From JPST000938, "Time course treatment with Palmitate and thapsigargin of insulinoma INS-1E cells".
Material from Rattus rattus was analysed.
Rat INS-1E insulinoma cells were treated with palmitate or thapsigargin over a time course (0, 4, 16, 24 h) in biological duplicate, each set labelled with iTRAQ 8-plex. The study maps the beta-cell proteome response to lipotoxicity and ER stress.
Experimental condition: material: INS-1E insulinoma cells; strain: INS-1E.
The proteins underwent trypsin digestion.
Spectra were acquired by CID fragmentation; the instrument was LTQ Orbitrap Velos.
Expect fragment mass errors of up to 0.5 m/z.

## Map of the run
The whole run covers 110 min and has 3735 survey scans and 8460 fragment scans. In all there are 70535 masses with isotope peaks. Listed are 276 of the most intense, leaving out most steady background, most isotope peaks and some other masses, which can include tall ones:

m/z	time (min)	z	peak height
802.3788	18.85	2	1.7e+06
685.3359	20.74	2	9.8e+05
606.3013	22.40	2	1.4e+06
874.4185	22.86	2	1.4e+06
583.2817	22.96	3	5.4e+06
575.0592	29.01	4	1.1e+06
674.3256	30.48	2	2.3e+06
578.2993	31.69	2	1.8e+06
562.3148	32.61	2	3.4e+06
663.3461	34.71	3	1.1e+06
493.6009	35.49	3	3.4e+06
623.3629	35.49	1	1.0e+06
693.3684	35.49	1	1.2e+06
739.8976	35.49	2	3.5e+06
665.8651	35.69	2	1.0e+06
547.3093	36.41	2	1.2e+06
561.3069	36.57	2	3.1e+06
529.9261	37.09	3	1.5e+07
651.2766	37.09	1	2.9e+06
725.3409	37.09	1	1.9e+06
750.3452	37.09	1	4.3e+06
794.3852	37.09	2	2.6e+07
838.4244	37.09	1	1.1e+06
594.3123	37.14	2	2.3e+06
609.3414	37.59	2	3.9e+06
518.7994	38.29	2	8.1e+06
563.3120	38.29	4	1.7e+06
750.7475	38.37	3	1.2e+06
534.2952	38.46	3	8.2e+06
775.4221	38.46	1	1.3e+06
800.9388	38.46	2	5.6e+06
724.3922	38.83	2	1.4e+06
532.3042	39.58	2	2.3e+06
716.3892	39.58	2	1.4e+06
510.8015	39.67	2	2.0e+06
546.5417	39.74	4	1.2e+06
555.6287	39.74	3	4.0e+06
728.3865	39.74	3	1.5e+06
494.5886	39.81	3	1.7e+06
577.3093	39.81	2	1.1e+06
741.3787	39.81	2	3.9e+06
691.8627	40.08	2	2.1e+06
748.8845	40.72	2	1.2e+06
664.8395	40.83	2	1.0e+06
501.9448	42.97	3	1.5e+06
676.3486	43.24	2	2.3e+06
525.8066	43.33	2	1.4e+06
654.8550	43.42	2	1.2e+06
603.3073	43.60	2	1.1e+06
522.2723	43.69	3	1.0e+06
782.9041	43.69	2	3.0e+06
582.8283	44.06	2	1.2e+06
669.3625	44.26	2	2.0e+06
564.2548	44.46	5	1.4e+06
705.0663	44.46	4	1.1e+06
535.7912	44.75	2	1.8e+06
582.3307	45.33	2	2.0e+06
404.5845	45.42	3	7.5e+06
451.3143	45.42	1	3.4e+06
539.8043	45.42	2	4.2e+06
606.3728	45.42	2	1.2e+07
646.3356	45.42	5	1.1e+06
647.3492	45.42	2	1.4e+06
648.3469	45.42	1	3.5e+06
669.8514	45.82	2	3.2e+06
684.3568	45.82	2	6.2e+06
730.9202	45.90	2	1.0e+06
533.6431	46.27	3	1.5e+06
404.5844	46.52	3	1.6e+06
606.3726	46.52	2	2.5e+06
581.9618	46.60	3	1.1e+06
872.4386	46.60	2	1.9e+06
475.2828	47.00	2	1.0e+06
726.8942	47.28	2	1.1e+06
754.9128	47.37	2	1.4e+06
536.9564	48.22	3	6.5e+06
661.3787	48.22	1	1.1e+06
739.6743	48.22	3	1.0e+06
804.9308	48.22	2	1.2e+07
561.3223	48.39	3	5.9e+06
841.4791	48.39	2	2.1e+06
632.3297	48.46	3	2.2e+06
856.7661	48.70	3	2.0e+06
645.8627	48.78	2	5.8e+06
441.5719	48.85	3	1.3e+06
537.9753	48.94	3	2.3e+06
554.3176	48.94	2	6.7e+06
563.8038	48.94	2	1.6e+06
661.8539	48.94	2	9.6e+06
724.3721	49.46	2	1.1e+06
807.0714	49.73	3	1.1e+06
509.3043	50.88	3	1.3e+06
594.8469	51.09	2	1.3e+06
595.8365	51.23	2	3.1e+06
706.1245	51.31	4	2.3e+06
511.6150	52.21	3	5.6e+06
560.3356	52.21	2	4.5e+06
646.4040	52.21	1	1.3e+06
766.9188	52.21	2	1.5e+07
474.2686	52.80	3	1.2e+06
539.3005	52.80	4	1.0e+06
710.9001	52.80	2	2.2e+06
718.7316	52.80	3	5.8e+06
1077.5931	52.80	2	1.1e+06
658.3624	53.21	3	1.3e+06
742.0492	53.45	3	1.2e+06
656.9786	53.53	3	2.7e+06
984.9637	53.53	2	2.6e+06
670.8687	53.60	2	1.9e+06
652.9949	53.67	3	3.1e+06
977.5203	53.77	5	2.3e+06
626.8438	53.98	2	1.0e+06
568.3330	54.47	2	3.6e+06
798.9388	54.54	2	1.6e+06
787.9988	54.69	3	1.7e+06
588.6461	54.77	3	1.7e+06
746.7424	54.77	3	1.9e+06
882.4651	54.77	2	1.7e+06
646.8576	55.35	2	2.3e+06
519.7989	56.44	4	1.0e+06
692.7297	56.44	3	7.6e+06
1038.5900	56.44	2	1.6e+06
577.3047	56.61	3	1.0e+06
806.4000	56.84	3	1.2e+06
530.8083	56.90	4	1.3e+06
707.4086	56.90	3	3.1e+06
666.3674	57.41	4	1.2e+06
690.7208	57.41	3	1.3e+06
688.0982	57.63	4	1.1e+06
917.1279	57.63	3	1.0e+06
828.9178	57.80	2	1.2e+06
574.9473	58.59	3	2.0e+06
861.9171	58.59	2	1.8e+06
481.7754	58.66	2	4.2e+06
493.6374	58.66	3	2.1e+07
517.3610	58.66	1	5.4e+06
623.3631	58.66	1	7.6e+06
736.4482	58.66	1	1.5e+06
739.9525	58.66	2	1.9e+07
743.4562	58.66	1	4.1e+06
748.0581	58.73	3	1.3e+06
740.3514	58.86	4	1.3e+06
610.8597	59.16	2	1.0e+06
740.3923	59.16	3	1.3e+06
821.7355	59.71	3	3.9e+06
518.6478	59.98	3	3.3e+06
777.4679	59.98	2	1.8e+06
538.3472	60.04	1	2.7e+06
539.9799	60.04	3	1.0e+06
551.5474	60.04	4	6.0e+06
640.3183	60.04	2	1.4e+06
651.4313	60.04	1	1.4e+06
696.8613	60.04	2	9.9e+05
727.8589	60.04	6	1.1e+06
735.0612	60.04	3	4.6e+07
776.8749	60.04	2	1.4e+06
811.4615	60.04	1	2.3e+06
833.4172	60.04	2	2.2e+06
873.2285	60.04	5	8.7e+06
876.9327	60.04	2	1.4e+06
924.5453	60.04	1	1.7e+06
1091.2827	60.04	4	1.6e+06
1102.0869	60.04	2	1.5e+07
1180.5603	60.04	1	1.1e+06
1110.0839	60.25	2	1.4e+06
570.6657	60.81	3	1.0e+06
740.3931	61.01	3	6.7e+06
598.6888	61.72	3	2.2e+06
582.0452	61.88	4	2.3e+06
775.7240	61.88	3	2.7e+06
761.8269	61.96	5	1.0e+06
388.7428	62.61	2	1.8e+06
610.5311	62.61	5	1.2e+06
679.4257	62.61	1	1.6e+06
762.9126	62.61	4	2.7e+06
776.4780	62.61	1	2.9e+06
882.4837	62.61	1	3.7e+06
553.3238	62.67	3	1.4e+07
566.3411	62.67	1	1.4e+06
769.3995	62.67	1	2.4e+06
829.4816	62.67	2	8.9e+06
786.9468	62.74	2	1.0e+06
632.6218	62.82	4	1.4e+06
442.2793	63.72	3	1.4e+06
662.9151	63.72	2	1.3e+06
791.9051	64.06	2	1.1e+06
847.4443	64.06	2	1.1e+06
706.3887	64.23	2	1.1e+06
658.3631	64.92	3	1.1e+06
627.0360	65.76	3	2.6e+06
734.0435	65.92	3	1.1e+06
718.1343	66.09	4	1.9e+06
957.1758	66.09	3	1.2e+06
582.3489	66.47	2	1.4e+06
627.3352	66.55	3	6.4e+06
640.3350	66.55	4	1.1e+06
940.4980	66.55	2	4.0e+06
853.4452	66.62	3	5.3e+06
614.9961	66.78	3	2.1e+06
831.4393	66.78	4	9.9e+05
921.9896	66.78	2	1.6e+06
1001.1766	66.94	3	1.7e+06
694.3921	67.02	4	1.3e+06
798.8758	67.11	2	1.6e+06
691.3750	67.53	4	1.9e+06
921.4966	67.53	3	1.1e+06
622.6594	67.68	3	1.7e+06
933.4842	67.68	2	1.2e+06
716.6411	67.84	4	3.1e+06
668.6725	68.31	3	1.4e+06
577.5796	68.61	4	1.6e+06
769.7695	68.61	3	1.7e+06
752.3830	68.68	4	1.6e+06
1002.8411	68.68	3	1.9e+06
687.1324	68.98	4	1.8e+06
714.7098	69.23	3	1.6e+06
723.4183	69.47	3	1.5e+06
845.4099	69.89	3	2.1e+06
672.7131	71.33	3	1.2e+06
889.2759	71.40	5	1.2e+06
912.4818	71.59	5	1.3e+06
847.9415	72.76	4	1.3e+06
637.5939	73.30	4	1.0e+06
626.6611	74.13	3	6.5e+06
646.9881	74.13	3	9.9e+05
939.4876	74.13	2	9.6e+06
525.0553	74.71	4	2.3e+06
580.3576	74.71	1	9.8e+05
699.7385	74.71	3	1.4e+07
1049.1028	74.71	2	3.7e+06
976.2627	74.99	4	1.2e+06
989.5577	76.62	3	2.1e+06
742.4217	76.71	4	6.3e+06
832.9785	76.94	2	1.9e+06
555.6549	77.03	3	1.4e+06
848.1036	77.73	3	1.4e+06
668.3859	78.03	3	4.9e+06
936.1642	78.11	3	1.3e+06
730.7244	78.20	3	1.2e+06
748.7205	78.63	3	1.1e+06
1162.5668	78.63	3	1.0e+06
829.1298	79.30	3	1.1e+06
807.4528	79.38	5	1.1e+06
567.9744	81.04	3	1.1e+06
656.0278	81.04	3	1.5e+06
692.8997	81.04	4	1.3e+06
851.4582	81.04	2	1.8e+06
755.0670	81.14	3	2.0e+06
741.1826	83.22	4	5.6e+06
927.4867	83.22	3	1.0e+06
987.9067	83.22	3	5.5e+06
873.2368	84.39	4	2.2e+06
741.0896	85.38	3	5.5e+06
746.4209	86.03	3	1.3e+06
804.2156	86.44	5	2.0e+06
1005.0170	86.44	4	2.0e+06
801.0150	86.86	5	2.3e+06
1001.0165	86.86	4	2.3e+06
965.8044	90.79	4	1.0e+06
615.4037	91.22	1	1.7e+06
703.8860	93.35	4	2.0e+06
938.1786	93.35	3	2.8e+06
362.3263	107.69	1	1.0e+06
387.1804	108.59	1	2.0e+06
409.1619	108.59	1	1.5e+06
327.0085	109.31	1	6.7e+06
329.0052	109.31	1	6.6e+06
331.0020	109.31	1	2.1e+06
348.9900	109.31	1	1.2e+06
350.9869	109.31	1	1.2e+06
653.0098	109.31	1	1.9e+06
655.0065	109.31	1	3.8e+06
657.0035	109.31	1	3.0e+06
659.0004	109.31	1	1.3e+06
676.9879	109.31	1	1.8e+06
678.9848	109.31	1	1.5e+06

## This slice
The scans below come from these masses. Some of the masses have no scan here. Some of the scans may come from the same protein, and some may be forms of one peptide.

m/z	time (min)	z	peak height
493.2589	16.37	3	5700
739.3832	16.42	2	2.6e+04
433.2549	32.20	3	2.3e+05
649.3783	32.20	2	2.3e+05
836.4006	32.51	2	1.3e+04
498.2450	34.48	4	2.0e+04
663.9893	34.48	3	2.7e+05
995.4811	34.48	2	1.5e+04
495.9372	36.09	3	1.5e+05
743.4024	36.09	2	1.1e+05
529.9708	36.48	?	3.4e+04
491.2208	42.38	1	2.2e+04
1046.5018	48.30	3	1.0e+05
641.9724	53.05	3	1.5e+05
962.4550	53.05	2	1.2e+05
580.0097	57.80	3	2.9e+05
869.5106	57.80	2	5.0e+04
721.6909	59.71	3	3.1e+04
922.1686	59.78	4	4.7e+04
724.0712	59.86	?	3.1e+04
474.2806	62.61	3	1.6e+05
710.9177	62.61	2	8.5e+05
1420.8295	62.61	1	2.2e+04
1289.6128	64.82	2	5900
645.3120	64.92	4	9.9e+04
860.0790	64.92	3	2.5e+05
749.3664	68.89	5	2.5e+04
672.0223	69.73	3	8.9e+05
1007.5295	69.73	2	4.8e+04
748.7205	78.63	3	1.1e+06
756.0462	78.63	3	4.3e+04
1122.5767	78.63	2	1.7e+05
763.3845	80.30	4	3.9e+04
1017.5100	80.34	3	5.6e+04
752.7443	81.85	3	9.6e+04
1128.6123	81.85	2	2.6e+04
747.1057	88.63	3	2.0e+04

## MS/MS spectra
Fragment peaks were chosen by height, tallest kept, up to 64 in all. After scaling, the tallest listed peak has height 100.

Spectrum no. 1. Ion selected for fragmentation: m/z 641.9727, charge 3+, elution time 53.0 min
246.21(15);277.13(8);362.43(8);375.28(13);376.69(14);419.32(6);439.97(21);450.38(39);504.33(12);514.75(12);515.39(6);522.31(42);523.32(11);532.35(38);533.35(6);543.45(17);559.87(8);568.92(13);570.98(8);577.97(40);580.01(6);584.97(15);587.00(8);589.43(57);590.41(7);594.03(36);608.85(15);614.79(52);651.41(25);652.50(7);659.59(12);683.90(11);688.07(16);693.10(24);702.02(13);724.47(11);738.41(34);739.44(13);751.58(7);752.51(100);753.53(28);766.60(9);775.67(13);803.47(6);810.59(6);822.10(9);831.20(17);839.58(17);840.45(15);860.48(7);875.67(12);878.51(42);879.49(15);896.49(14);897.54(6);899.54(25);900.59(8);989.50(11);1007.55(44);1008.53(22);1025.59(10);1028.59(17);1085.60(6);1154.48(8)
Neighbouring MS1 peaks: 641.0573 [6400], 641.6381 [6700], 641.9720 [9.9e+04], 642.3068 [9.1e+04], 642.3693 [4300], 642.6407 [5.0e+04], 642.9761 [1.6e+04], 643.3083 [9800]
Rank 1: [iTRAQ8plex]-GGLGYM[Oxidation]EGTSEFEAR - 0.99
Protein: Tyrosine-protein kinase BAZ1B (Baz1b, A6J0E2, Rattus norvegicus)
Interpreted peaks: y2 246.21; b1 362.43; y3 375.28; b2 419.32; b6 2+ 450.38; b7 2+ 514.75; y4 522.31; y4 M+1 523.32; b3 532.35; b3 M+1 533.35; b8 2+ 543.45; y10-H2O 2+ 577.97; b9-H2O 2+ 584.97; y10 2+ 587.00; b4 589.43; b4 M+1 590.41; b9 2+ 594.03; y5 651.41; y5 M+1 652.50; b11-H2O 2+ 693.10; b11 2+ 702.02; a5 724.47; y6 738.41; y6 M+1 739.44; b5 752.51; b12-H2O 2+ 766.60; b12 2+ 775.67; y7 839.58; b14 2+ 875.67; y8 896.49; y8 M+1 897.54; b6 899.54; b6 M+1 900.59; y9 1025.59; b7 1028.59; b8 1085.60; y10-H2O 1154.48

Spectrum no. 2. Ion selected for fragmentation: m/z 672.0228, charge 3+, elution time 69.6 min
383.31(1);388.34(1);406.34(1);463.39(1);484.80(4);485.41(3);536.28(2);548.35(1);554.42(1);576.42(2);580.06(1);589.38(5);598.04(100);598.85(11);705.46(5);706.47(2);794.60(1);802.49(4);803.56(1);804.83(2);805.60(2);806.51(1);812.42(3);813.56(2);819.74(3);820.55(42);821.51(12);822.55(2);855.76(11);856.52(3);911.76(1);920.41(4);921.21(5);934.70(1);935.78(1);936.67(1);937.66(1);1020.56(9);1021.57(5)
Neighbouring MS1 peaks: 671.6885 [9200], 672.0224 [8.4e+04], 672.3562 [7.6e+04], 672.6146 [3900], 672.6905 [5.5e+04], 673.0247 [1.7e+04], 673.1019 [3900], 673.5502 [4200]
Rank 1: [iTRAQ8plex]-TGLEDPERYLFVDR - 0.99
Protein: Myosin-10 (Myh10, Q9JLT0, Rattus norvegicus)
Interpreted peaks: y7 2+ 484.80; b3 576.42; y9 2+ 598.04; b4 705.46; b4 M+1 706.47; b5-H2O 802.49; b5-H2O M+1 803.56; y6 812.42; b5 820.55; b5 M+1 821.51; b13 2+ 920.41

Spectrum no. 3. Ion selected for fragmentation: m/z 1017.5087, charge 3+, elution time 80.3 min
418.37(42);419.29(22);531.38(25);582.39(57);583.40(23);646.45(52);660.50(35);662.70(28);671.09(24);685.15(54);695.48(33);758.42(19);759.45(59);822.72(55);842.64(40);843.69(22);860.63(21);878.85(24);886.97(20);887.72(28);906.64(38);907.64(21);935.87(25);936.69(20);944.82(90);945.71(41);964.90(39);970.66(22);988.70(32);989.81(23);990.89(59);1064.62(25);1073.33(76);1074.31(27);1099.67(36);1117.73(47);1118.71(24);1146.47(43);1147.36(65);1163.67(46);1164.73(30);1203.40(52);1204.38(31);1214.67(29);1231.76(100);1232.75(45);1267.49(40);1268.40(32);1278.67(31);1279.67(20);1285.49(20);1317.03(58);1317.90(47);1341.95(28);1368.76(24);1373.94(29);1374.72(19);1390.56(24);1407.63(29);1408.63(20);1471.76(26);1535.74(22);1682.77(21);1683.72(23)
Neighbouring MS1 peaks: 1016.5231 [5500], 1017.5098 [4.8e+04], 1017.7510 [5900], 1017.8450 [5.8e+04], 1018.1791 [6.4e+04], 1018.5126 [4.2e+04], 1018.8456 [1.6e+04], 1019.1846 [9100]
Rank 1: [iTRAQ8plex]-LLESLQENHFQEDEQFLGAVM[Oxidation]PR - 0.99
Protein: Selenide, water dikinase 1 (Sephs1, A6JLZ9, Rattus norvegicus)
Interpreted peaks: b1 418.37; y3 419.29; b2 531.38; y10 2+ 582.39; y6 646.45; b3 660.50; b9 2+ 685.15; b10 2+ 758.42; y7 759.45; b11 2+ 822.72; b5 860.63; y22 3+ or b12-NH3 2+ 878.85; b12 2+ 886.97; y8 906.64; y8 M+1 907.64; b13 2+ 944.82; b6-H2O 970.66; b6 988.70; b6 M+1 989.81; b15 2+ 1073.33; b7-H2O 1099.67; b7 1117.73; b7 M+1 1118.71; b16 2+ 1146.47; y10 1163.67; y10 M+1 1164.73; b17 2+ 1203.40; b8-NH3 1214.67; b8 or b18 2+ 1231.76; b19 2+ 1267.49; y11 1278.67; y11 M+1 1279.67; b20 2+ or y22 2+ 1317.03; b9 1368.76; b21 2+ 1390.56; y12 1407.63; y12 M+1 1408.63; y13 1535.74; y14 1682.77; y14 M+1 1683.72

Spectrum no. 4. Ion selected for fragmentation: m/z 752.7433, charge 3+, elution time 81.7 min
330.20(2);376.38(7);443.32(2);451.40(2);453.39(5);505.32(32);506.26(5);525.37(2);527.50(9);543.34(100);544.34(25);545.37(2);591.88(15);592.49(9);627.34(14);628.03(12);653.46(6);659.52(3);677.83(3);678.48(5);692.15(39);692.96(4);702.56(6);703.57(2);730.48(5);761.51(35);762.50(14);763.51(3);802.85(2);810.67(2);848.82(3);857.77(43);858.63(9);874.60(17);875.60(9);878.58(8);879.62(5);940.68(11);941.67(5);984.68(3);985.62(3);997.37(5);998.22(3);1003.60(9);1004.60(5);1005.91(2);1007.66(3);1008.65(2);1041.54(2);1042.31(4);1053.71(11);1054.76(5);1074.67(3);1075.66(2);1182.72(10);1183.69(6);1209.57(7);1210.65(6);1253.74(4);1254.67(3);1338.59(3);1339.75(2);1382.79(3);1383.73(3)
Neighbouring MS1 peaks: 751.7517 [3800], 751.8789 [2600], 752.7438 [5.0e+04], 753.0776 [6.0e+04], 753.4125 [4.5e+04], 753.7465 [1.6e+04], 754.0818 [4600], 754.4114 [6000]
Rank 1: [iTRAQ8plex]-AEPGAPLLEAELW[Dioxidation]PSLAR - 0.90
Protein: Protein-glucosylgalactosylhydroxylysine glucosidase (Pgghg, A6HXL9, Rattus norvegicus)
Interpreted peaks: b1 376.38; b2 505.32; b2 M+1 506.26; y5-H2O 525.37; b8 2+ 527.50; y5 543.34; y5 M+1 544.34; b9 2+ 591.88; b10 2+ 627.34; b4 659.52; b11 2+ 692.15; b5 730.48; y6 761.51; y6 M+1 762.50; b13 2+ 857.77; y7 874.60; y7 M+1 875.60; b7 or b15-H2O 2+ 940.68; y8 1003.60; y8 M+1 1004.60; b8 1053.71; b8 M+1 1054.76; y9 1074.67; y9 M+1 1075.66; b9 1182.72; b9 M+1 1183.69; b10 1253.74; b10 M+1 1254.67; b11 1382.79; b11 M+1 1383.73

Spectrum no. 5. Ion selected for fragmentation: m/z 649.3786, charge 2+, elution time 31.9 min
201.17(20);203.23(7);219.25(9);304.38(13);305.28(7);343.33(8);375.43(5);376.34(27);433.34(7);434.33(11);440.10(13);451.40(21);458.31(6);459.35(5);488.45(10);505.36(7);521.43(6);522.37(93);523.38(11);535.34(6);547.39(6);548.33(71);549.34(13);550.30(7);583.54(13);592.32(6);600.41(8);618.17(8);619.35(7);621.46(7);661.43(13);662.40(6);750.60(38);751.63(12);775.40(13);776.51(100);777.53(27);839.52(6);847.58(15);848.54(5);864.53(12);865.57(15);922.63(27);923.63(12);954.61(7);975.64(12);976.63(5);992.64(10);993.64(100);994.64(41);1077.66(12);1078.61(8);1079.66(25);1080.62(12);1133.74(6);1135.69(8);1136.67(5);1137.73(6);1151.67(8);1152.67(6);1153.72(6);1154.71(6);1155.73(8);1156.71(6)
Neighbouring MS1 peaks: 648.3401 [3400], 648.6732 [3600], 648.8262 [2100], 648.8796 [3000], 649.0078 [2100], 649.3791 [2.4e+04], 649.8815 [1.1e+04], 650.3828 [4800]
Rank 1: [iTRAQ8plex]-AGDIDAK[iTRAQ8plex] - 0.98
Protein: Neurochondrin (Ncdn, O35095, Rattus norvegicus)
Interpreted peaks: b1 376.34; y1-NH3 434.33; y1 451.40; y2-NH3 505.36; y2 522.37; y2 M+1 523.38; b3 548.33; b3 M+1 549.34; b4 661.43; b4 M+1 662.40; y4 750.60; y4 M+1 751.63; b5 776.51; b5 M+1 777.53; b6 or y5-H2O 847.58; y5 865.57; y6 922.63; y6 M+1 923.63

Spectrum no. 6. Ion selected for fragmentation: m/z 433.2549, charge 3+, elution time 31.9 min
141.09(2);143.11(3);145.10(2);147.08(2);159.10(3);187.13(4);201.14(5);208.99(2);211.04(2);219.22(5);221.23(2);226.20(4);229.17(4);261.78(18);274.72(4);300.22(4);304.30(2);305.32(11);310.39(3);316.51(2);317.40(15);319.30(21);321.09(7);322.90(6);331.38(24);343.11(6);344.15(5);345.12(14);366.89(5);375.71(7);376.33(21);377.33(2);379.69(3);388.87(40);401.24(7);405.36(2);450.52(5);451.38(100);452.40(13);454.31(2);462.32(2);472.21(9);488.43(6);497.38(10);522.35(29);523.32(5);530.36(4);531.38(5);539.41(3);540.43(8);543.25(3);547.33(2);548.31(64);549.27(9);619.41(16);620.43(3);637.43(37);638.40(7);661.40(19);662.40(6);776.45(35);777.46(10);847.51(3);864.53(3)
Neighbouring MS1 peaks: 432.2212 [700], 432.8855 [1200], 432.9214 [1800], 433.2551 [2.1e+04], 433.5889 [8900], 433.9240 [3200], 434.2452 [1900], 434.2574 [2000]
The same neutral mass as scan 5, in a different charge state and at about the same time. Shared peaks include scan 5's b1, b3, b4, b5, y1 and y2.
Rank 1: [iTRAQ8plex]-AGDIDAK[iTRAQ8plex] - 0.98
Protein: Neurochondrin (Ncdn, O35095, Rattus norvegicus)
Interpreted peaks: y1 2+ 226.20; y2 2+ 261.78; y3 2+ 319.30; b4 2+ 331.38; y4 2+ 375.71; b1 376.33; b1 M+1 377.33; b5 2+ 388.87; a2 405.36; y1 451.38; y1 M+1 452.40; y2 522.35; y2 M+1 523.32; b3-H2O 530.36; b3 548.31; b3 M+1 549.27; y3-H2O 619.41; y3 637.43; y3 M+1 638.40; b4 661.40; b4 M+1 662.40; b5 776.45; b5 M+1 777.46; b6 847.51

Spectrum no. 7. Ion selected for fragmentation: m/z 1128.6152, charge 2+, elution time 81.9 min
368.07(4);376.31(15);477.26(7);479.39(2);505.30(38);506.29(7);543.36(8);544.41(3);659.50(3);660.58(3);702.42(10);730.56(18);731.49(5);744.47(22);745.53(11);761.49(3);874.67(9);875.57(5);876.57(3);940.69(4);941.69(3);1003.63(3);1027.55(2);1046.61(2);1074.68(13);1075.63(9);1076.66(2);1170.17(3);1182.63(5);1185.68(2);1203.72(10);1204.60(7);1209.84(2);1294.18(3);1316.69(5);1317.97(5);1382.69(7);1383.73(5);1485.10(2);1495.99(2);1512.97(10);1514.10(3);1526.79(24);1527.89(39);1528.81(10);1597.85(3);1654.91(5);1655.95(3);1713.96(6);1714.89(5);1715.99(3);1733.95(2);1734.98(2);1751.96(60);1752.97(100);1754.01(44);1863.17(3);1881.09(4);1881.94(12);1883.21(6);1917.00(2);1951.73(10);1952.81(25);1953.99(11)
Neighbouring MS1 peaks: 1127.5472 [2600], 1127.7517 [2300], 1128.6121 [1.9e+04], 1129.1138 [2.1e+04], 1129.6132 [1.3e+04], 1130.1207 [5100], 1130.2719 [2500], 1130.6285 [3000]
The same neutral mass as scan 4, at another charge and at about the same time. The peaks in common include scan 4's b5, b9, b11, y5, y6, y7, y8 and y9.
Rank 1: [iTRAQ8plex]-AEPGAPLLEAELW[Dioxidation]PSLAR - 0.90
Protein: Protein-glucosylgalactosylhydroxylysine glucosidase (Pgghg, A6HXL9, Rattus norvegicus)
Interpreted peaks: b1 376.31; a2 477.26; b2 505.30; b2 M+1 506.29; y5 543.36; y5 M+1 544.41; b4 659.50; a5 702.42; b5 730.56; b5 M+1 731.49; y6-NH3 744.47; y6-NH3 M+1 745.53; y6 761.49; y7 874.67; y7 M+1 875.57; b7 940.69; y8 1003.63; y9 1074.68; y9 M+1 1075.63; b9 1182.63; y10-H2O 1185.68; y10 1203.72; y10 M+1 1204.60; y11 1316.69; b11 1382.69; b11 M+1 1383.73; b12 1495.99; y13 1526.79; y14 1597.85; y15 1654.91; y15 M+1 1655.95; b13 1713.96; b13 M+1 1714.89; y16-H2O 1733.95; y16 1751.96; y17-H2O 1863.17; y17 1881.09

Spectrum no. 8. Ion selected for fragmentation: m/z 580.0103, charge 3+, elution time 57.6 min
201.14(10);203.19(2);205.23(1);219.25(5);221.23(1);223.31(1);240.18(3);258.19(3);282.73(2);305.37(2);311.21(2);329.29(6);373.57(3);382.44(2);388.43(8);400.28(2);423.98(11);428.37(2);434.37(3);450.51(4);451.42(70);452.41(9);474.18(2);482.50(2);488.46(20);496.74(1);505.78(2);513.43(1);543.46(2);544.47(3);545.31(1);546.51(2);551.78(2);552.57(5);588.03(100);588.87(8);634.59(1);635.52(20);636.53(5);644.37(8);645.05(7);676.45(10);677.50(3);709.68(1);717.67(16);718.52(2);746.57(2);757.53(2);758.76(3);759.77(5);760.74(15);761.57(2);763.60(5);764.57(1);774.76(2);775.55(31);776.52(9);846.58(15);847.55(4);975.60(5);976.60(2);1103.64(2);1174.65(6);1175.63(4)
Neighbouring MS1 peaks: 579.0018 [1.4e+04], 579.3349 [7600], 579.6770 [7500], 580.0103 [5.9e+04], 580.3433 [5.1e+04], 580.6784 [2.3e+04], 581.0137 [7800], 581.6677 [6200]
Rank 1: [iTRAQ8plex]-EELVAEQALK[iTRAQ8plex] - 0.50; else [iTRAQ8plex]-EELVAEQAIK[iTRAQ8plex] - 0.50
Protein: eIF5-mimic protein 1 (Bzw2, Q9WTT7, Rattus norvegicus) (or a close relative)
Interpreted peaks for the first candidate: y4 2+ 382.44; b5 2+ 423.98; y1 451.42; y1 M+1 452.41; y6 2+ 482.50; b6 2+ 488.46; y2-H2O 546.51; b7 2+ 552.57; b8 2+ 588.03; y3 635.52; y3 M+1 636.53; b3 676.45; b3 M+1 677.50; y4 763.60; y4 M+1 764.57; b4 775.55; b4 M+1 776.52; b5 846.58; b5 M+1 847.55; b6 975.60; b6 M+1 976.60; b7 1103.64; b8 1174.65; b8 M+1 1175.63

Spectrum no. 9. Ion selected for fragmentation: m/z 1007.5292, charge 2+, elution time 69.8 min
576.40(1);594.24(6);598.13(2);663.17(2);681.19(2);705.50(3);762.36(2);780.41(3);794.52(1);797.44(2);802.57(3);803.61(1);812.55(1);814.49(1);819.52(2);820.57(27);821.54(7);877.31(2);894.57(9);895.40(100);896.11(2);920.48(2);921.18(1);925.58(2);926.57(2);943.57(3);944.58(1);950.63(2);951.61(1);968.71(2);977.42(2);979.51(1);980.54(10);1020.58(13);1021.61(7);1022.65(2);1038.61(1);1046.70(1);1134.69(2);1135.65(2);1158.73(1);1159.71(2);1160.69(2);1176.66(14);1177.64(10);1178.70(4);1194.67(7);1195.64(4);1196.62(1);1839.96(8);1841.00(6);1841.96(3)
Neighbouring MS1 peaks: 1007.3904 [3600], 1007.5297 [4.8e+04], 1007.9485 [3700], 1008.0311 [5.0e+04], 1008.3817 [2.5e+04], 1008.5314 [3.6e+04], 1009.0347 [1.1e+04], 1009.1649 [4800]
Same neutral mass as scan 2, at another charge and at about the same time. Recurring here: that scan's b4, b5 and y9 2+.
Rank 1: [iTRAQ8plex]-TGLEDPERYLFVDR - 0.90
Protein: Myosin-10 (Myh10, Q9JLT0, Rattus norvegicus)
Interpreted peaks: y9 2+ 598.13; b4 705.50; b5-H2O 802.57; b5-H2O M+1 803.61; b5 820.57; b5 M+1 821.54; y7 968.71; y9-H2O 1176.66; y9-H2O M+1 1177.64; y9 1194.67; y9 M+1 1195.64; b13 1839.96; b13 M+1 1841.00

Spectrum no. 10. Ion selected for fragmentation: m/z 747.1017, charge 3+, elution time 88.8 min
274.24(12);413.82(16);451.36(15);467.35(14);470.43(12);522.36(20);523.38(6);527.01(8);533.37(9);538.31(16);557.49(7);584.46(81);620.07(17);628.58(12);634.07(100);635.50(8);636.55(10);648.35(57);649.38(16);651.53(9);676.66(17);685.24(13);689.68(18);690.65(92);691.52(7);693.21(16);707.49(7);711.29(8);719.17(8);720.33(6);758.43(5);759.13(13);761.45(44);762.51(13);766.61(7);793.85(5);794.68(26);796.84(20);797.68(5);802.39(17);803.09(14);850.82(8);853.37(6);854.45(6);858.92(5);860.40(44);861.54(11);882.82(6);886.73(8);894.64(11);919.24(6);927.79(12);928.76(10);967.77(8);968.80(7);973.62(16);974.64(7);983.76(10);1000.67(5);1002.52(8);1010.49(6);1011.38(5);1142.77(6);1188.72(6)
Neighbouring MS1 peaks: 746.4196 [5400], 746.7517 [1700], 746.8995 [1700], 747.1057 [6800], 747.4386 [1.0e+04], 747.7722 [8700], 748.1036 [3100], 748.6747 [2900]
Rank 1: [iTRAQ8plex]-ISAIHILDVLVLN[Deamidated]GSDVR - 0.95
Protein: Cap-specific mRNA (nucleoside-2'-O-)-methyltransferase 1 (Cmtr1, Q5U2Z5, Rattus norvegicus)
Interpreted peaks: y2 274.24; b5 2+ 413.82; b6 2+ 470.43; b7 2+ 527.01; y5 533.37; b8 2+ 584.46; b9 2+ 634.07; y6 648.35; y6 M+1 649.38; b10 2+ 690.65; y13 2+ 707.49; y7 761.45; y7 M+1 762.51; b12 2+ 796.84; y8 860.40; y8 M+1 861.54; b14 2+ 882.82; y9 973.62; b16 2+ 983.76

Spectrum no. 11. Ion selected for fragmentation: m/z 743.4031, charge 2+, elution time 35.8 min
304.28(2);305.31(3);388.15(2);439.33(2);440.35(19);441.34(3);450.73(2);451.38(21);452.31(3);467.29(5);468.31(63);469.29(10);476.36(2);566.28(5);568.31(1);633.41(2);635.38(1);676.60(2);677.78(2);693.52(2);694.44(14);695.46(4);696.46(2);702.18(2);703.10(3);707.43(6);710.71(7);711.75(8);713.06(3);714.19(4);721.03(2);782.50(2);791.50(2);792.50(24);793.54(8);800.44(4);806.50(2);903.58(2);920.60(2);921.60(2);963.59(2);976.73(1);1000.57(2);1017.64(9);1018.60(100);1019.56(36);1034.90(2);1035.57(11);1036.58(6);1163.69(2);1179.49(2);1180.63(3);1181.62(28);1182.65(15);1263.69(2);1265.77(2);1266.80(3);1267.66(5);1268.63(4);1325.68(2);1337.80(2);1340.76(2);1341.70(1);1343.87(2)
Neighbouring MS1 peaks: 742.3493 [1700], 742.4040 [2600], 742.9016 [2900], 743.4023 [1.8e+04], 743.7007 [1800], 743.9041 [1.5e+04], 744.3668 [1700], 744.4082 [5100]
Rank 1: [iTRAQ8plex]-YPEPEDK[iTRAQ8plex] - 0.99
Protein: Malic enzyme (Me2, A0A0G2K502, Rattus norvegicus)
Interpreted peaks: a1 440.35; y1 451.38; y1 M+1 452.31; b1 468.31; b1 M+1 469.29; y2 566.28; b3 694.44; y3 695.46; y3 M+1 696.46; b4 791.50; y4 792.50; y4 M+1 793.54; y5 921.60; b6-H2O 1017.64; y6 1018.60; y6 M+1 1019.56; b6 1035.57; b6 M+1 1036.58

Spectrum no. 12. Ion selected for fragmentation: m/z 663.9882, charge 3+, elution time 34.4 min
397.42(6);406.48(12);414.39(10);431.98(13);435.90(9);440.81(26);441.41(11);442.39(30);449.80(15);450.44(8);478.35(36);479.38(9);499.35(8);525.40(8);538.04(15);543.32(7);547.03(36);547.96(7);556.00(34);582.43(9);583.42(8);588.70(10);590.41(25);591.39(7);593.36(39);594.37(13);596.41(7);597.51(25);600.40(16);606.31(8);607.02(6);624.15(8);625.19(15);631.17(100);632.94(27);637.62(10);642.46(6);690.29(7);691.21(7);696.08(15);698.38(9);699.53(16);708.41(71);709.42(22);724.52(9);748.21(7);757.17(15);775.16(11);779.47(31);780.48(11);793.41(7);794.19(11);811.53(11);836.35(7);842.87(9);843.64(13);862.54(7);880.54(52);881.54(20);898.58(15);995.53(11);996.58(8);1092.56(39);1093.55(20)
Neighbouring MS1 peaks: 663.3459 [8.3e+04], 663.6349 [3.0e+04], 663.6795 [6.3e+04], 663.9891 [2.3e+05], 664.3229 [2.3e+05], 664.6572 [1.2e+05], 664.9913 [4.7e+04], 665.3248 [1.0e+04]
Rank 1: [iTRAQ8plex]-HTGPNSPDTAN[Deamidated]DGFVR - 0.98
Protein: Heterogeneous nuclear ribonucleoprotein H (Hnrnph1, Q8VHV7, Rattus norvegicus) (or a close relative)
Interpreted peaks: b5 2+ 406.48; a1 414.39; y8 2+ 440.81; b1 442.39; b6 2+ 449.80; y4 478.35; y4 M+1 479.38; b2-H2O 525.40; b2 543.32; y10 2+ 547.03; b8 2+ 556.00; b3-H2O 582.43; y11 2+ 590.41; y5 593.36; y5 M+1 594.37; b9-H2O 2+ 597.51; b3 600.40; b9 2+ 606.31; b10-H2O 2+ 632.94; y13 2+ 696.08; b11 2+ 699.53; y6 708.41; y6 M+1 709.42; y14 2+ 724.52; b12 2+ 757.17; y15 2+ 775.16; y7 779.47; y7 M+1 780.48; b5-H2O 793.41; b5 811.53; y8-H2O 862.54; y8 or b6-H2O 880.54; b6 898.58; y9 or b7 995.53; y10 1092.56; y10 M+1 1093.55

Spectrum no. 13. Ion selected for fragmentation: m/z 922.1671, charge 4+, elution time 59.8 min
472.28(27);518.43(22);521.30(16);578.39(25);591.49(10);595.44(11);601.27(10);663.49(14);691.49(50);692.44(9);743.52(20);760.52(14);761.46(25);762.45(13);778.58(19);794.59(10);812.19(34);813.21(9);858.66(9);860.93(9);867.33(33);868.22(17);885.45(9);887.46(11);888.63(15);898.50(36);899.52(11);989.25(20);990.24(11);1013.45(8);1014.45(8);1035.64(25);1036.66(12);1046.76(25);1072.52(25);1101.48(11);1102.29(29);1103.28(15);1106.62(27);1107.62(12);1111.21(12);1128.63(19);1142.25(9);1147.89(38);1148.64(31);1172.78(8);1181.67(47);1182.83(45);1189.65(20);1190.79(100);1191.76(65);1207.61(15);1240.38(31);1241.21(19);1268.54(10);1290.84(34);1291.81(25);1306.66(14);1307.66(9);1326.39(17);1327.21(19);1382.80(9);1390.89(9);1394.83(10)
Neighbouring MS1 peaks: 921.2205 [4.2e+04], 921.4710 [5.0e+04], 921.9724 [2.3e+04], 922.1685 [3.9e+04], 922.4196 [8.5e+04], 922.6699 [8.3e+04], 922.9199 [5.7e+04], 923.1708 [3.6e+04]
Rank 1: [iTRAQ8plex]-SEGLSQEATVC[Carbamidomethyl]QDLLQHGC[Carbamidomethyl]SPADHC[Carbamidomethyl]EPEAR - 0.99
Protein: ubiquitinyl hydrolase 1 (Usp36, A0A0G2K033, Rattus norvegicus)
Interpreted peaks: y4 472.28; b2 521.30; b3 578.39; y10 2+ 591.49; y5 601.27; a4 663.49; b4 691.49; b4 M+1 692.44; b5-H2O 760.52; y6 761.46; y6 M+1 762.45; b5 778.58; y14 2+ 812.19; y7 898.50; y7 M+1 899.52; y17 2+ 989.25; y8 1013.45; b7 1035.64; b7 M+1 1036.66; y18 2+ 1046.76; b17 2+ or y19-H2O 2+ 1101.48; b8 1106.62; b8 M+1 1107.62; b28 3+ 1147.89; y10 1181.67; b9-H2O 1189.65; y20 2+ 1190.79; b9 1207.61; y21 2+ 1240.38; y11 1268.54; y22 2+ 1290.84; y23 2+ 1326.39; y24 2+ 1390.89; b23 2+ 1394.83

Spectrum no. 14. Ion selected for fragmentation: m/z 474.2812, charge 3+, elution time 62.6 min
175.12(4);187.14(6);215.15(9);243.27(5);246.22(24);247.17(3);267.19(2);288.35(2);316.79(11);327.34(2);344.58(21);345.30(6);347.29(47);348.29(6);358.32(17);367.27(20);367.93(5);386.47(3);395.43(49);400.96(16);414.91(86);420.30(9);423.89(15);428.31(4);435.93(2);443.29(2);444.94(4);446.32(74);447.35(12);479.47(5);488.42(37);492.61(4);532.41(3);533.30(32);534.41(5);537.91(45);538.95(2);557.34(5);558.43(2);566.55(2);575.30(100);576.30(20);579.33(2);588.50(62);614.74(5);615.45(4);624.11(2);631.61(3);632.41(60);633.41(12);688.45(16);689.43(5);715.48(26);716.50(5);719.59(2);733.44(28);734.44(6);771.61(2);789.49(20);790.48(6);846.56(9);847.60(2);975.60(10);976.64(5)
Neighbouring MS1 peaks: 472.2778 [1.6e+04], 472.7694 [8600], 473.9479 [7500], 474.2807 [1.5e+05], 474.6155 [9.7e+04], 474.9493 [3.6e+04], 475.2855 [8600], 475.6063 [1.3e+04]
Rank 1: [iTRAQ8plex]-DLVTLEVTAR - 0.99
Protein: Protein-glucosylgalactosylhydroxylysine glucosidase (Pgghg, A6HXL9, Rattus norvegicus)
Interpreted peaks: y1 175.12; y2 246.22; b3 2+ 316.79; y6 2+ 344.58; y3 347.29; b4 2+ 367.27; y7 2+ 395.43; b5-H2O 2+ 414.91; b1 420.30; b5 2+ 423.89; y4-H2O 428.31; y8 2+ 444.94; y4 446.32; y4 M+1 447.35; b6-H2O 2+ 479.47; b6 2+ 488.42; b2 533.30; b2 M+1 534.41; b7 2+ 537.91; y5-H2O 557.34; y5-H2O M+1 558.43; y5 575.30; y5 M+1 576.30; b8-H2O 2+ 579.33; b8 2+ 588.50; b3 632.41; b3 M+1 633.41; y6 688.45; y6 M+1 689.43; b4-H2O 715.48; b4-H2O M+1 716.50; b4 733.44; b4 M+1 734.44; y7 789.49; y7 M+1 790.48; b5 846.56; b5 M+1 847.60; b6 975.60; b6 M+1 976.64

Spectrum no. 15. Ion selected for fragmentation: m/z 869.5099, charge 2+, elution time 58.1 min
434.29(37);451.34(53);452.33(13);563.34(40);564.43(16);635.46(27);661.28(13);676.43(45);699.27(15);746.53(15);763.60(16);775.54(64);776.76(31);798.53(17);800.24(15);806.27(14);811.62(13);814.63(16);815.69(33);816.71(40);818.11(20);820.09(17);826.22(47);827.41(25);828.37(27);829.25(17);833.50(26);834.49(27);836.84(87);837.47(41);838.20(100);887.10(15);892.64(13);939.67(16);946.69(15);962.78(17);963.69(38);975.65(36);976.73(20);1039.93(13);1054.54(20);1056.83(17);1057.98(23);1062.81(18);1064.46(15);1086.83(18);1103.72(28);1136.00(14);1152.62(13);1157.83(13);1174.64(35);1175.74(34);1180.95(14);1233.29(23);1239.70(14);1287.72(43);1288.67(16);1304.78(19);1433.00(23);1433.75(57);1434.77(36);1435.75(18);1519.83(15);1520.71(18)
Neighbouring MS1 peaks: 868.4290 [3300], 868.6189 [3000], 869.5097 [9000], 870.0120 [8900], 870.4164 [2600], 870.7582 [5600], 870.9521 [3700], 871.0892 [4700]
Rank 1: [iTRAQ8plex]-EELVAEQALK[iTRAQ8plex] - 0.50; else [iTRAQ8plex]-EELVAEQAIK[iTRAQ8plex] - 0.50
Protein: eIF5-mimic protein 1 (Bzw2, Q9WTT7, Rattus norvegicus) (or a close relative)
Interpreted peaks for the first candidate: b1 434.29; y1 451.34; y1 M+1 452.33; b2 563.34; y2 564.43; y3 635.46; b3 676.43; y4-NH3 746.53; y4 763.60; b4 775.54; y5 892.64; y6 963.69; b6 975.65; b6 M+1 976.73; y7 1062.81; b7 1103.72; b8 1174.64; y8 1175.74; b9 1287.72; b9 M+1 1288.67; y9 1304.78

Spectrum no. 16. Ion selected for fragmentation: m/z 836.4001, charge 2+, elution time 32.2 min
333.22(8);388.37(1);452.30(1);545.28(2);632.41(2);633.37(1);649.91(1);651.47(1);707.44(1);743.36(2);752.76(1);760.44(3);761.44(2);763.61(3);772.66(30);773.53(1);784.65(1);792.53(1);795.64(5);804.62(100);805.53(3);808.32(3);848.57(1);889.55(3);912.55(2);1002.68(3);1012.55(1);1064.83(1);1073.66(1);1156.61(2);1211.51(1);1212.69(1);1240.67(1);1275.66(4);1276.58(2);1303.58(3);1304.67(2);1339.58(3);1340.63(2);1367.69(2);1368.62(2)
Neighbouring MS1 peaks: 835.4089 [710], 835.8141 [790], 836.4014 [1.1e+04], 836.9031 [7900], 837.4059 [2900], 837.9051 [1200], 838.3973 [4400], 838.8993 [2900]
Rank 1: [iTRAQ8plex]-M[Oxidation]M[Oxidation]ALEQSPDGTR - 0.90
Protein: Protein dispatched homolog 2 (Disp2, D3ZBZ6, Rattus norvegicus)
Interpreted peaks: y3 333.22; y5 545.28; y6 632.41; y6 M+1 633.37; y7-NH3 743.36; y7 760.44; y7 M+1 761.44; y8 889.55; b5 912.55; y9 1002.68; b9 1339.58; b9 M+1 1340.63

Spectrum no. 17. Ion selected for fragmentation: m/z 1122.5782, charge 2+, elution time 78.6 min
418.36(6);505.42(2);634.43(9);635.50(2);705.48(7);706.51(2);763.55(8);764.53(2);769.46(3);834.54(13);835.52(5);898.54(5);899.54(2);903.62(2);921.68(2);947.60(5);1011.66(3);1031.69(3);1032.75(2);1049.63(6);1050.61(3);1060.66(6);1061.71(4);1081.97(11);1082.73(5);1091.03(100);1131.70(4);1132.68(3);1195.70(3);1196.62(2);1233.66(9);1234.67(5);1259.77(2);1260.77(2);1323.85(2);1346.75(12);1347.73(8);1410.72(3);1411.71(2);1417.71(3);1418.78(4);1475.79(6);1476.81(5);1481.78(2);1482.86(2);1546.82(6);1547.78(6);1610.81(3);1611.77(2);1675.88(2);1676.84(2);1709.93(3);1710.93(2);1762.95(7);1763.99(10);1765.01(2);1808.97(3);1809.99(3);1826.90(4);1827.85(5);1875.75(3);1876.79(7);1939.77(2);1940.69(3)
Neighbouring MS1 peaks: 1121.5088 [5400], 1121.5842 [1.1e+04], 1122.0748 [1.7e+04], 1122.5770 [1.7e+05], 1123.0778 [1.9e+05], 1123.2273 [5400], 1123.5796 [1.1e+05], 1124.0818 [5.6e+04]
Rank 1: [iTRAQ8plex]-LSEEASQALIEAYVNM[Oxidation]R - 0.99
Protein: DNA replication licensing factor MCM4 (Mcm4, A6JSR9, Rattus norvegicus)
Interpreted peaks: b1 418.36; b2 505.42; b3 634.43; b3 M+1 635.50; b4 763.55; b4 M+1 764.53; y6 769.46; b5 834.54; b5 M+1 835.52; y7 898.54; y7 M+1 899.54; b6-H2O 903.62; b6 921.68; y8 1011.66; b7-H2O 1031.69; b7 1049.63; b7 M+1 1050.61; y10 1195.70; y10 M+1 1196.62; b9 1233.66; b9 M+1 1234.67; b10 1346.75; b10 M+1 1347.73; y12 1410.72; y12 M+1 1411.71; b11 1475.79; b11 M+1 1476.81; y13 1481.78; y13 M+1 1482.86; b12 1546.82; b12 M+1 1547.78; y14 1610.81; y14 M+1 1611.77; b13 1709.93; b13 M+1 1710.93; y16 1826.90; y16 M+1 1827.85

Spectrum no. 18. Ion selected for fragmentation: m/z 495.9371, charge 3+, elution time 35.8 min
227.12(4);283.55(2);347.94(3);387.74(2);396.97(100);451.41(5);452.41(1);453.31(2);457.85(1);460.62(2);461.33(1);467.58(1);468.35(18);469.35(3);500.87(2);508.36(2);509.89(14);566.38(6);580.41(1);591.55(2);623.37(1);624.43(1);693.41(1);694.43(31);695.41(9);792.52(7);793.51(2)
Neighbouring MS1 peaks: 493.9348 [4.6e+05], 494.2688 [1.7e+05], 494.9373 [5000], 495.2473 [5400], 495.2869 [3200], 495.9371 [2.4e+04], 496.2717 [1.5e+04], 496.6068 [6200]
The same neutral mass as scan 11, at another charge and at about the same time. The peaks in common include that scan's b1, b3, y1, y2, y3 and y4.
Rank 1: [iTRAQ8plex]-YPEPEDK[iTRAQ8plex] - 0.99
Protein: Malic enzyme (Me2, A0A0G2K502, Rattus norvegicus)
Interpreted peaks: y4 2+ 396.97; y1 451.41; y1 M+1 452.41; b1 468.35; b1 M+1 469.35; y6-H2O 2+ 500.87; y6 2+ 509.89; y2 566.38; b3 694.43; y3 695.41; y4 792.52; y4 M+1 793.51

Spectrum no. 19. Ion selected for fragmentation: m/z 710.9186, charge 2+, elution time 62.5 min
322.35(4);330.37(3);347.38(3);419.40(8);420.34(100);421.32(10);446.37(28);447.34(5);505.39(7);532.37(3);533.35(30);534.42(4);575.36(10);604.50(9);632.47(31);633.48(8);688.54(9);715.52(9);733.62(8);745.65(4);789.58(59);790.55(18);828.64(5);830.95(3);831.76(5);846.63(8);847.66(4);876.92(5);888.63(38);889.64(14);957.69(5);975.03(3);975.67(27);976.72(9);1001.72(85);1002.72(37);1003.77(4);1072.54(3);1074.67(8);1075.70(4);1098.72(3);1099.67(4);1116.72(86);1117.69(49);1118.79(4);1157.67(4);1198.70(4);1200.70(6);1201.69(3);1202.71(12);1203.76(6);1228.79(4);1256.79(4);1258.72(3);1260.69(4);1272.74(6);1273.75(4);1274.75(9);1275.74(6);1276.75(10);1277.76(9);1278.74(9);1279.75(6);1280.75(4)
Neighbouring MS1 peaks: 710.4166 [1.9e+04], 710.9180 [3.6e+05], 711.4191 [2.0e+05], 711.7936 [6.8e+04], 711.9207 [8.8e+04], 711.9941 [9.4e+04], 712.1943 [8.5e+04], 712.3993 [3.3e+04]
Same neutral mass as scan 14, at another charge and at about the same time. The peaks in common include that scan's b4, b5, b6, y3, y4, y5, y6 and y7.
Rank 1: [iTRAQ8plex]-DLVTLEVTAR - 0.99
Protein: Protein-glucosylgalactosylhydroxylysine glucosidase (Pgghg, A6HXL9, Rattus norvegicus)
Interpreted peaks: y3 347.38; b1 420.34; b1 M+1 421.32; y4 446.37; y4 M+1 447.34; a2 505.39; b2 533.35; b2 M+1 534.42; y5 575.36; a3 604.50; b3 632.47; b3 M+1 633.48; y6 688.54; b4-H2O 715.52; b4 733.62; y7 789.58; y7 M+1 790.55; b5-H2O 828.64; b5 846.63; b5 M+1 847.66; y8 888.63; y8 M+1 889.64; b6-H2O 957.69; b6 975.67; b6 M+1 976.72; y9 1001.72; y9 M+1 1002.72; b7 1074.67; b7 M+1 1075.70; b8-H2O 1157.67; b9-H2O 1228.79

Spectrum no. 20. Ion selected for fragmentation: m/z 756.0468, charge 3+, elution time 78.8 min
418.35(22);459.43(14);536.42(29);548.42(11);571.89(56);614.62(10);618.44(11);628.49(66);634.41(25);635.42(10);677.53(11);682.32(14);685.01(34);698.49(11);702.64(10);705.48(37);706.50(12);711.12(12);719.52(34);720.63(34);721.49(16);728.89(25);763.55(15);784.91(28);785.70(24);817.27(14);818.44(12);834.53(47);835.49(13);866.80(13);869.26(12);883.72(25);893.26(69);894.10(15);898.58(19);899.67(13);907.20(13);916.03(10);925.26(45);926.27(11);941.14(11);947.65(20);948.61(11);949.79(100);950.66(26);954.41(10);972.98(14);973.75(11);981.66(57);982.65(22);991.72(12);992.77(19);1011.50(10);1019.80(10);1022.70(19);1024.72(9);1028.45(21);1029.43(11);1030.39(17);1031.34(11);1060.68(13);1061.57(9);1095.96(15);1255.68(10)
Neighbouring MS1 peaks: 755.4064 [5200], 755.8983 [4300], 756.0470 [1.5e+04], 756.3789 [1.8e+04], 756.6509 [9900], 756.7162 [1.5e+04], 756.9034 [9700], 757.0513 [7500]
Rank 1: [iTRAQ8plex]-LSEEASQALIEAYVNM[Oxidation]R, carrying a sodium ion in place of a proton (+21.982 Da) at an undetermined site - 0.40
Protein: DNA replication licensing factor MCM4 (Mcm4, A6JSR9, Rattus norvegicus), if the peptide is right
Interpreted peaks: b1 418.35; b8 2+ 571.89; b9 2+ 628.49; b3 634.41; b3 M+1 635.42; b10 2+ 685.01; y5 698.49; b12 2+ 784.91; y14 2+ 817.27; b13 2+ 866.80; y7 898.58; y7 M+1 899.67; b14-H2O 2+ 907.20; b14 2+ or y16-H2O 2+ 916.03; y16 2+ 925.26; b15 2+ 972.98; y8 1011.50; b9 1255.68

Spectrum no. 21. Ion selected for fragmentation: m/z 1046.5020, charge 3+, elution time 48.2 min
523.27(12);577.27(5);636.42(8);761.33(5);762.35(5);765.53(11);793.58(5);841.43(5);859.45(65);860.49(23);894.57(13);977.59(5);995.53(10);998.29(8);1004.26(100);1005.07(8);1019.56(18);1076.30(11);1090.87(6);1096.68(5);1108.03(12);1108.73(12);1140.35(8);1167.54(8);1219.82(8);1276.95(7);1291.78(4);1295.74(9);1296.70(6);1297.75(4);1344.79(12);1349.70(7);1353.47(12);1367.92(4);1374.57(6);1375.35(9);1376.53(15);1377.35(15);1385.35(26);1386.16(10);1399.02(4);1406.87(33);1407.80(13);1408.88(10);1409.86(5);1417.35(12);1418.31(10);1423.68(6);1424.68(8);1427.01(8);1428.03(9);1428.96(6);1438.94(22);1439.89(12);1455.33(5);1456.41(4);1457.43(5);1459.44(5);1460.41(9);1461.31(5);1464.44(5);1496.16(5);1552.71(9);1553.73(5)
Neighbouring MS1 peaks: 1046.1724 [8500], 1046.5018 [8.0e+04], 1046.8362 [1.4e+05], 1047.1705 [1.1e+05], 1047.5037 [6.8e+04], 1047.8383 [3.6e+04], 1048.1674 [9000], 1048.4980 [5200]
Rank 1: [Acetyl]-M[Oxidation]AEEEGGVEEGDIFLAFAHGPTPPRGPLR - 0.40; else [iTRAQ8plex]-SDESGEEK[iTRAQ8plex]NGDEDC[Carbamidomethyl]QRGGQK[iTRAQ8plex] - 0.05
Protein: RCG60704 (Smim40, A6JJJ1, Rattus norvegicus), if the peptide is right
Interpreted peaks for the first candidate: b16-H2O 2+ 859.45; y11-NH3 1167.54; y26 2+ 1374.57; a13 1376.53; b26 2+ 1377.35

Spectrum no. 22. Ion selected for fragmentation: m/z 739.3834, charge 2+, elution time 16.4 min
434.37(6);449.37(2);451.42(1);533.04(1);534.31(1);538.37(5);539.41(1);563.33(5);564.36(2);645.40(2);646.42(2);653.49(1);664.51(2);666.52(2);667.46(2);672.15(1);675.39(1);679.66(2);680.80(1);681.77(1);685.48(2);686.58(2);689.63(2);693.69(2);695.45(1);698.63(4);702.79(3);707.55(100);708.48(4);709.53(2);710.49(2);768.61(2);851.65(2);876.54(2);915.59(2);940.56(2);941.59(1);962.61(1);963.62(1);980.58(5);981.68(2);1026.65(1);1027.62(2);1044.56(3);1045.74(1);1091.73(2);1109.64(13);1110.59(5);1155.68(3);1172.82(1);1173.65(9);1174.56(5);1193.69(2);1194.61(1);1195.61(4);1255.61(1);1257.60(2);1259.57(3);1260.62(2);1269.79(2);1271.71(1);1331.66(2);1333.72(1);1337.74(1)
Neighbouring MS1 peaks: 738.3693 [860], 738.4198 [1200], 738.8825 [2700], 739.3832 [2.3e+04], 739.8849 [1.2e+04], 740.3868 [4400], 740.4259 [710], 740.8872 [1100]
Rank 1: [iTRAQ8plex]-EEM[Oxidation]TESK[iTRAQ8plex] - 0.90
Protein: U2 snRNP-associated SURP motif-containing protein (U2surp, A0A8I5ZXP5, Rattus norvegicus)
Interpreted peaks: y2 538.37; y2 M+1 539.41; b2 563.33; b2 M+1 564.36; y3 667.46; b3 710.49; y4 768.61; y5 915.59; b5 940.56; b5 M+1 941.59; y6 1044.56; y6 M+1 1045.74

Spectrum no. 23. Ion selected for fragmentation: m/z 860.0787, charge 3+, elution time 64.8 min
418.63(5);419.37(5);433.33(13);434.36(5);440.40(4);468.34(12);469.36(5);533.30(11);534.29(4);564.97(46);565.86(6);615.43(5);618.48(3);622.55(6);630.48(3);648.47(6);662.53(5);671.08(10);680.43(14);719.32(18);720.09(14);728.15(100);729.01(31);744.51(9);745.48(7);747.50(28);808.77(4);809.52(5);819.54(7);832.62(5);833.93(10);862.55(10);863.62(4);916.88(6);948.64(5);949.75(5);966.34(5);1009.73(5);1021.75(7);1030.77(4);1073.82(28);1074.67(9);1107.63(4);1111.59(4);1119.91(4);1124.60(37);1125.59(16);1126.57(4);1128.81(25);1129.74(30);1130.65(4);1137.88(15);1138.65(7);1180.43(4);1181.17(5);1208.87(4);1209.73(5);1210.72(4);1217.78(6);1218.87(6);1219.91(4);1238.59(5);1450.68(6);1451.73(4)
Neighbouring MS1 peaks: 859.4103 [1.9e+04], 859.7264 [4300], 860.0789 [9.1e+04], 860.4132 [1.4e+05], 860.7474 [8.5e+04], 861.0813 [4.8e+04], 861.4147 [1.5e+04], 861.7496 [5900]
Rank 1: [iTRAQ8plex]-QSQVDFDNPDYERFPNFR - 0.99
Protein: Hypoxia inducible factor 1 subunit alpha inhibitor (Hif1an, B0BNG5, Rattus norvegicus)
Interpreted peaks: b1 433.33; b1 M+1 434.36; y4 533.30; y4 M+1 534.29; y8 2+ 564.97; y9 2+ 622.55; b3-H2O 630.48; b3 648.47; y10 2+ 671.08; y5 680.43; y11 2+ 728.15; b4 747.50; y6-NH3 819.54; b5 862.55; b5 M+1 863.62; b6 1009.73; y17 2+ 1073.82; b7-NH3 1107.63; y8-NH3 1111.59; b7 1124.60; b7 M+1 1125.59; y8 or b16 2+ 1128.81; b8 1238.59; b10 1450.68; b10 M+1 1451.73

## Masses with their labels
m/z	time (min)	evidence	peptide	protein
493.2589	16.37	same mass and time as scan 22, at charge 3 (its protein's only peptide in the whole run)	[iTRAQ8plex]-EEM[Oxidation]TESK[iTRAQ8plex]	U2surp (rests on one peptide)
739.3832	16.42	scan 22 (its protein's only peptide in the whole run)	[iTRAQ8plex]-EEM[Oxidation]TESK[iTRAQ8plex]	U2surp (rests on one peptide)
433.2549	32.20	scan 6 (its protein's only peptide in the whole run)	[iTRAQ8plex]-AGDIDAK[iTRAQ8plex]	Ncdn (rests on one peptide)
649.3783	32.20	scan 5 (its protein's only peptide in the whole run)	[iTRAQ8plex]-AGDIDAK[iTRAQ8plex]	Ncdn (rests on one peptide)
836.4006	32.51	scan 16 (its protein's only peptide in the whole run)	[iTRAQ8plex]-M[Oxidation]M[Oxidation]ALEQSPDGTR	Disp2 (rests on one peptide)
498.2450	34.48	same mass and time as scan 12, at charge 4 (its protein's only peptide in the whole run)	[iTRAQ8plex]-HTGPNSPDTAN[Deamidated]DGFVR	Hnrnph1 (or a close relative) (rests on one peptide)
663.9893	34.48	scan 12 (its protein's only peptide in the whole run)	[iTRAQ8plex]-HTGPNSPDTAN[Deamidated]DGFVR	Hnrnph1 (or a close relative) (rests on one peptide)
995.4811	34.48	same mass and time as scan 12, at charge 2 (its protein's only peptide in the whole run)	[iTRAQ8plex]-HTGPNSPDTAN[Deamidated]DGFVR	Hnrnph1 (or a close relative) (rests on one peptide)
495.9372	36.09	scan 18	[iTRAQ8plex]-YPEPEDK[iTRAQ8plex]	Me2
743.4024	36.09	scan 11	[iTRAQ8plex]-YPEPEDK[iTRAQ8plex]	Me2
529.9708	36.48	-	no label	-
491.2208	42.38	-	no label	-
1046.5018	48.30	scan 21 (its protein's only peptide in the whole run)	[Acetyl]-M[Oxidation]AEEEGGVEEGDIFLAFAHGPTPPRGPLR (only a guess)	Smim40, if the peptide is right (rests on one peptide)
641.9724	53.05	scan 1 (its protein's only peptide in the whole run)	[iTRAQ8plex]-GGLGYM[Oxidation]EGTSEFEAR	Baz1b (rests on one peptide)
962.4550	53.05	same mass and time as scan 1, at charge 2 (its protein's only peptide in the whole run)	[iTRAQ8plex]-GGLGYM[Oxidation]EGTSEFEAR	Baz1b (rests on one peptide)
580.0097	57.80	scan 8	[iTRAQ8plex]-EELVAEQALK[iTRAQ8plex] (I or L uncertain)	Bzw2 (or a close relative)
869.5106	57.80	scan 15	[iTRAQ8plex]-EELVAEQALK[iTRAQ8plex] (I or L uncertain)	Bzw2 (or a close relative)
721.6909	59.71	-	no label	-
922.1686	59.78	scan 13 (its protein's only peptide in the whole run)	[iTRAQ8plex]-SEGLSQEATVC[Carbamidomethyl]QDLLQHGC[Carbamidomethyl]SPADHC[Carbamidomethyl]EPEAR	Usp36 (rests on one peptide)
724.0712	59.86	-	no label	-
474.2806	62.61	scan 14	[iTRAQ8plex]-DLVTLEVTAR	Pgghg
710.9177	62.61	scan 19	[iTRAQ8plex]-DLVTLEVTAR	Pgghg
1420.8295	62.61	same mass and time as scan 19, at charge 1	[iTRAQ8plex]-DLVTLEVTAR	Pgghg
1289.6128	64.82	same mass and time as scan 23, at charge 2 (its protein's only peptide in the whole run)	[iTRAQ8plex]-QSQVDFDNPDYERFPNFR	Hif1an (rests on one peptide)
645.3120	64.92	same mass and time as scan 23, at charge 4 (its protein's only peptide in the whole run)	[iTRAQ8plex]-QSQVDFDNPDYERFPNFR	Hif1an (rests on one peptide)
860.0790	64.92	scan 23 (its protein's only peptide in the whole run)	[iTRAQ8plex]-QSQVDFDNPDYERFPNFR	Hif1an (rests on one peptide)
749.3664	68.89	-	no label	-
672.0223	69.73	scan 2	[iTRAQ8plex]-TGLEDPERYLFVDR	Myh10
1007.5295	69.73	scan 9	[iTRAQ8plex]-TGLEDPERYLFVDR	Myh10
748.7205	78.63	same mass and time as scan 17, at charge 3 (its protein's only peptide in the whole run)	[iTRAQ8plex]-LSEEASQALIEAYVNM[Oxidation]R	Mcm4 (rests on one peptide)
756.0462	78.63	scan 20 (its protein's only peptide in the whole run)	[iTRAQ8plex]-LSEEASQALIEAYVNM[Oxidation]R with a sodium ion in place of a proton (+21.982 Da); the site is not settled (only a guess)	Mcm4, if the peptide is right (rests on one peptide)
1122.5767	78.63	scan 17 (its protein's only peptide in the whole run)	[iTRAQ8plex]-LSEEASQALIEAYVNM[Oxidation]R	Mcm4 (rests on one peptide)
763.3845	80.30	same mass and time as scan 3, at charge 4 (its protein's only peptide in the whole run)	[iTRAQ8plex]-LLESLQENHFQEDEQFLGAVM[Oxidation]PR	Sephs1 (rests on one peptide)
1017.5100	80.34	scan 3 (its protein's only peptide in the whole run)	[iTRAQ8plex]-LLESLQENHFQEDEQFLGAVM[Oxidation]PR	Sephs1 (rests on one peptide)
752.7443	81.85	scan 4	[iTRAQ8plex]-AEPGAPLLEAELW[Dioxidation]PSLAR	Pgghg
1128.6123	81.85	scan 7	[iTRAQ8plex]-AEPGAPLLEAELW[Dioxidation]PSLAR	Pgghg
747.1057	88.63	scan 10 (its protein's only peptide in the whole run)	[iTRAQ8plex]-ISAIHILDVLVLN[Deamidated]GSDVR	Cmtr1 (rests on one peptide)

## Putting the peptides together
- Scans 4, 7, 14 and 19: 2 peptides of Protein-glucosylgalactosylhydroxylysine glucosidase (Pgghg, A6HXL9, Rattus norvegicus). These scans cover residues 640-667 of its 697 residues.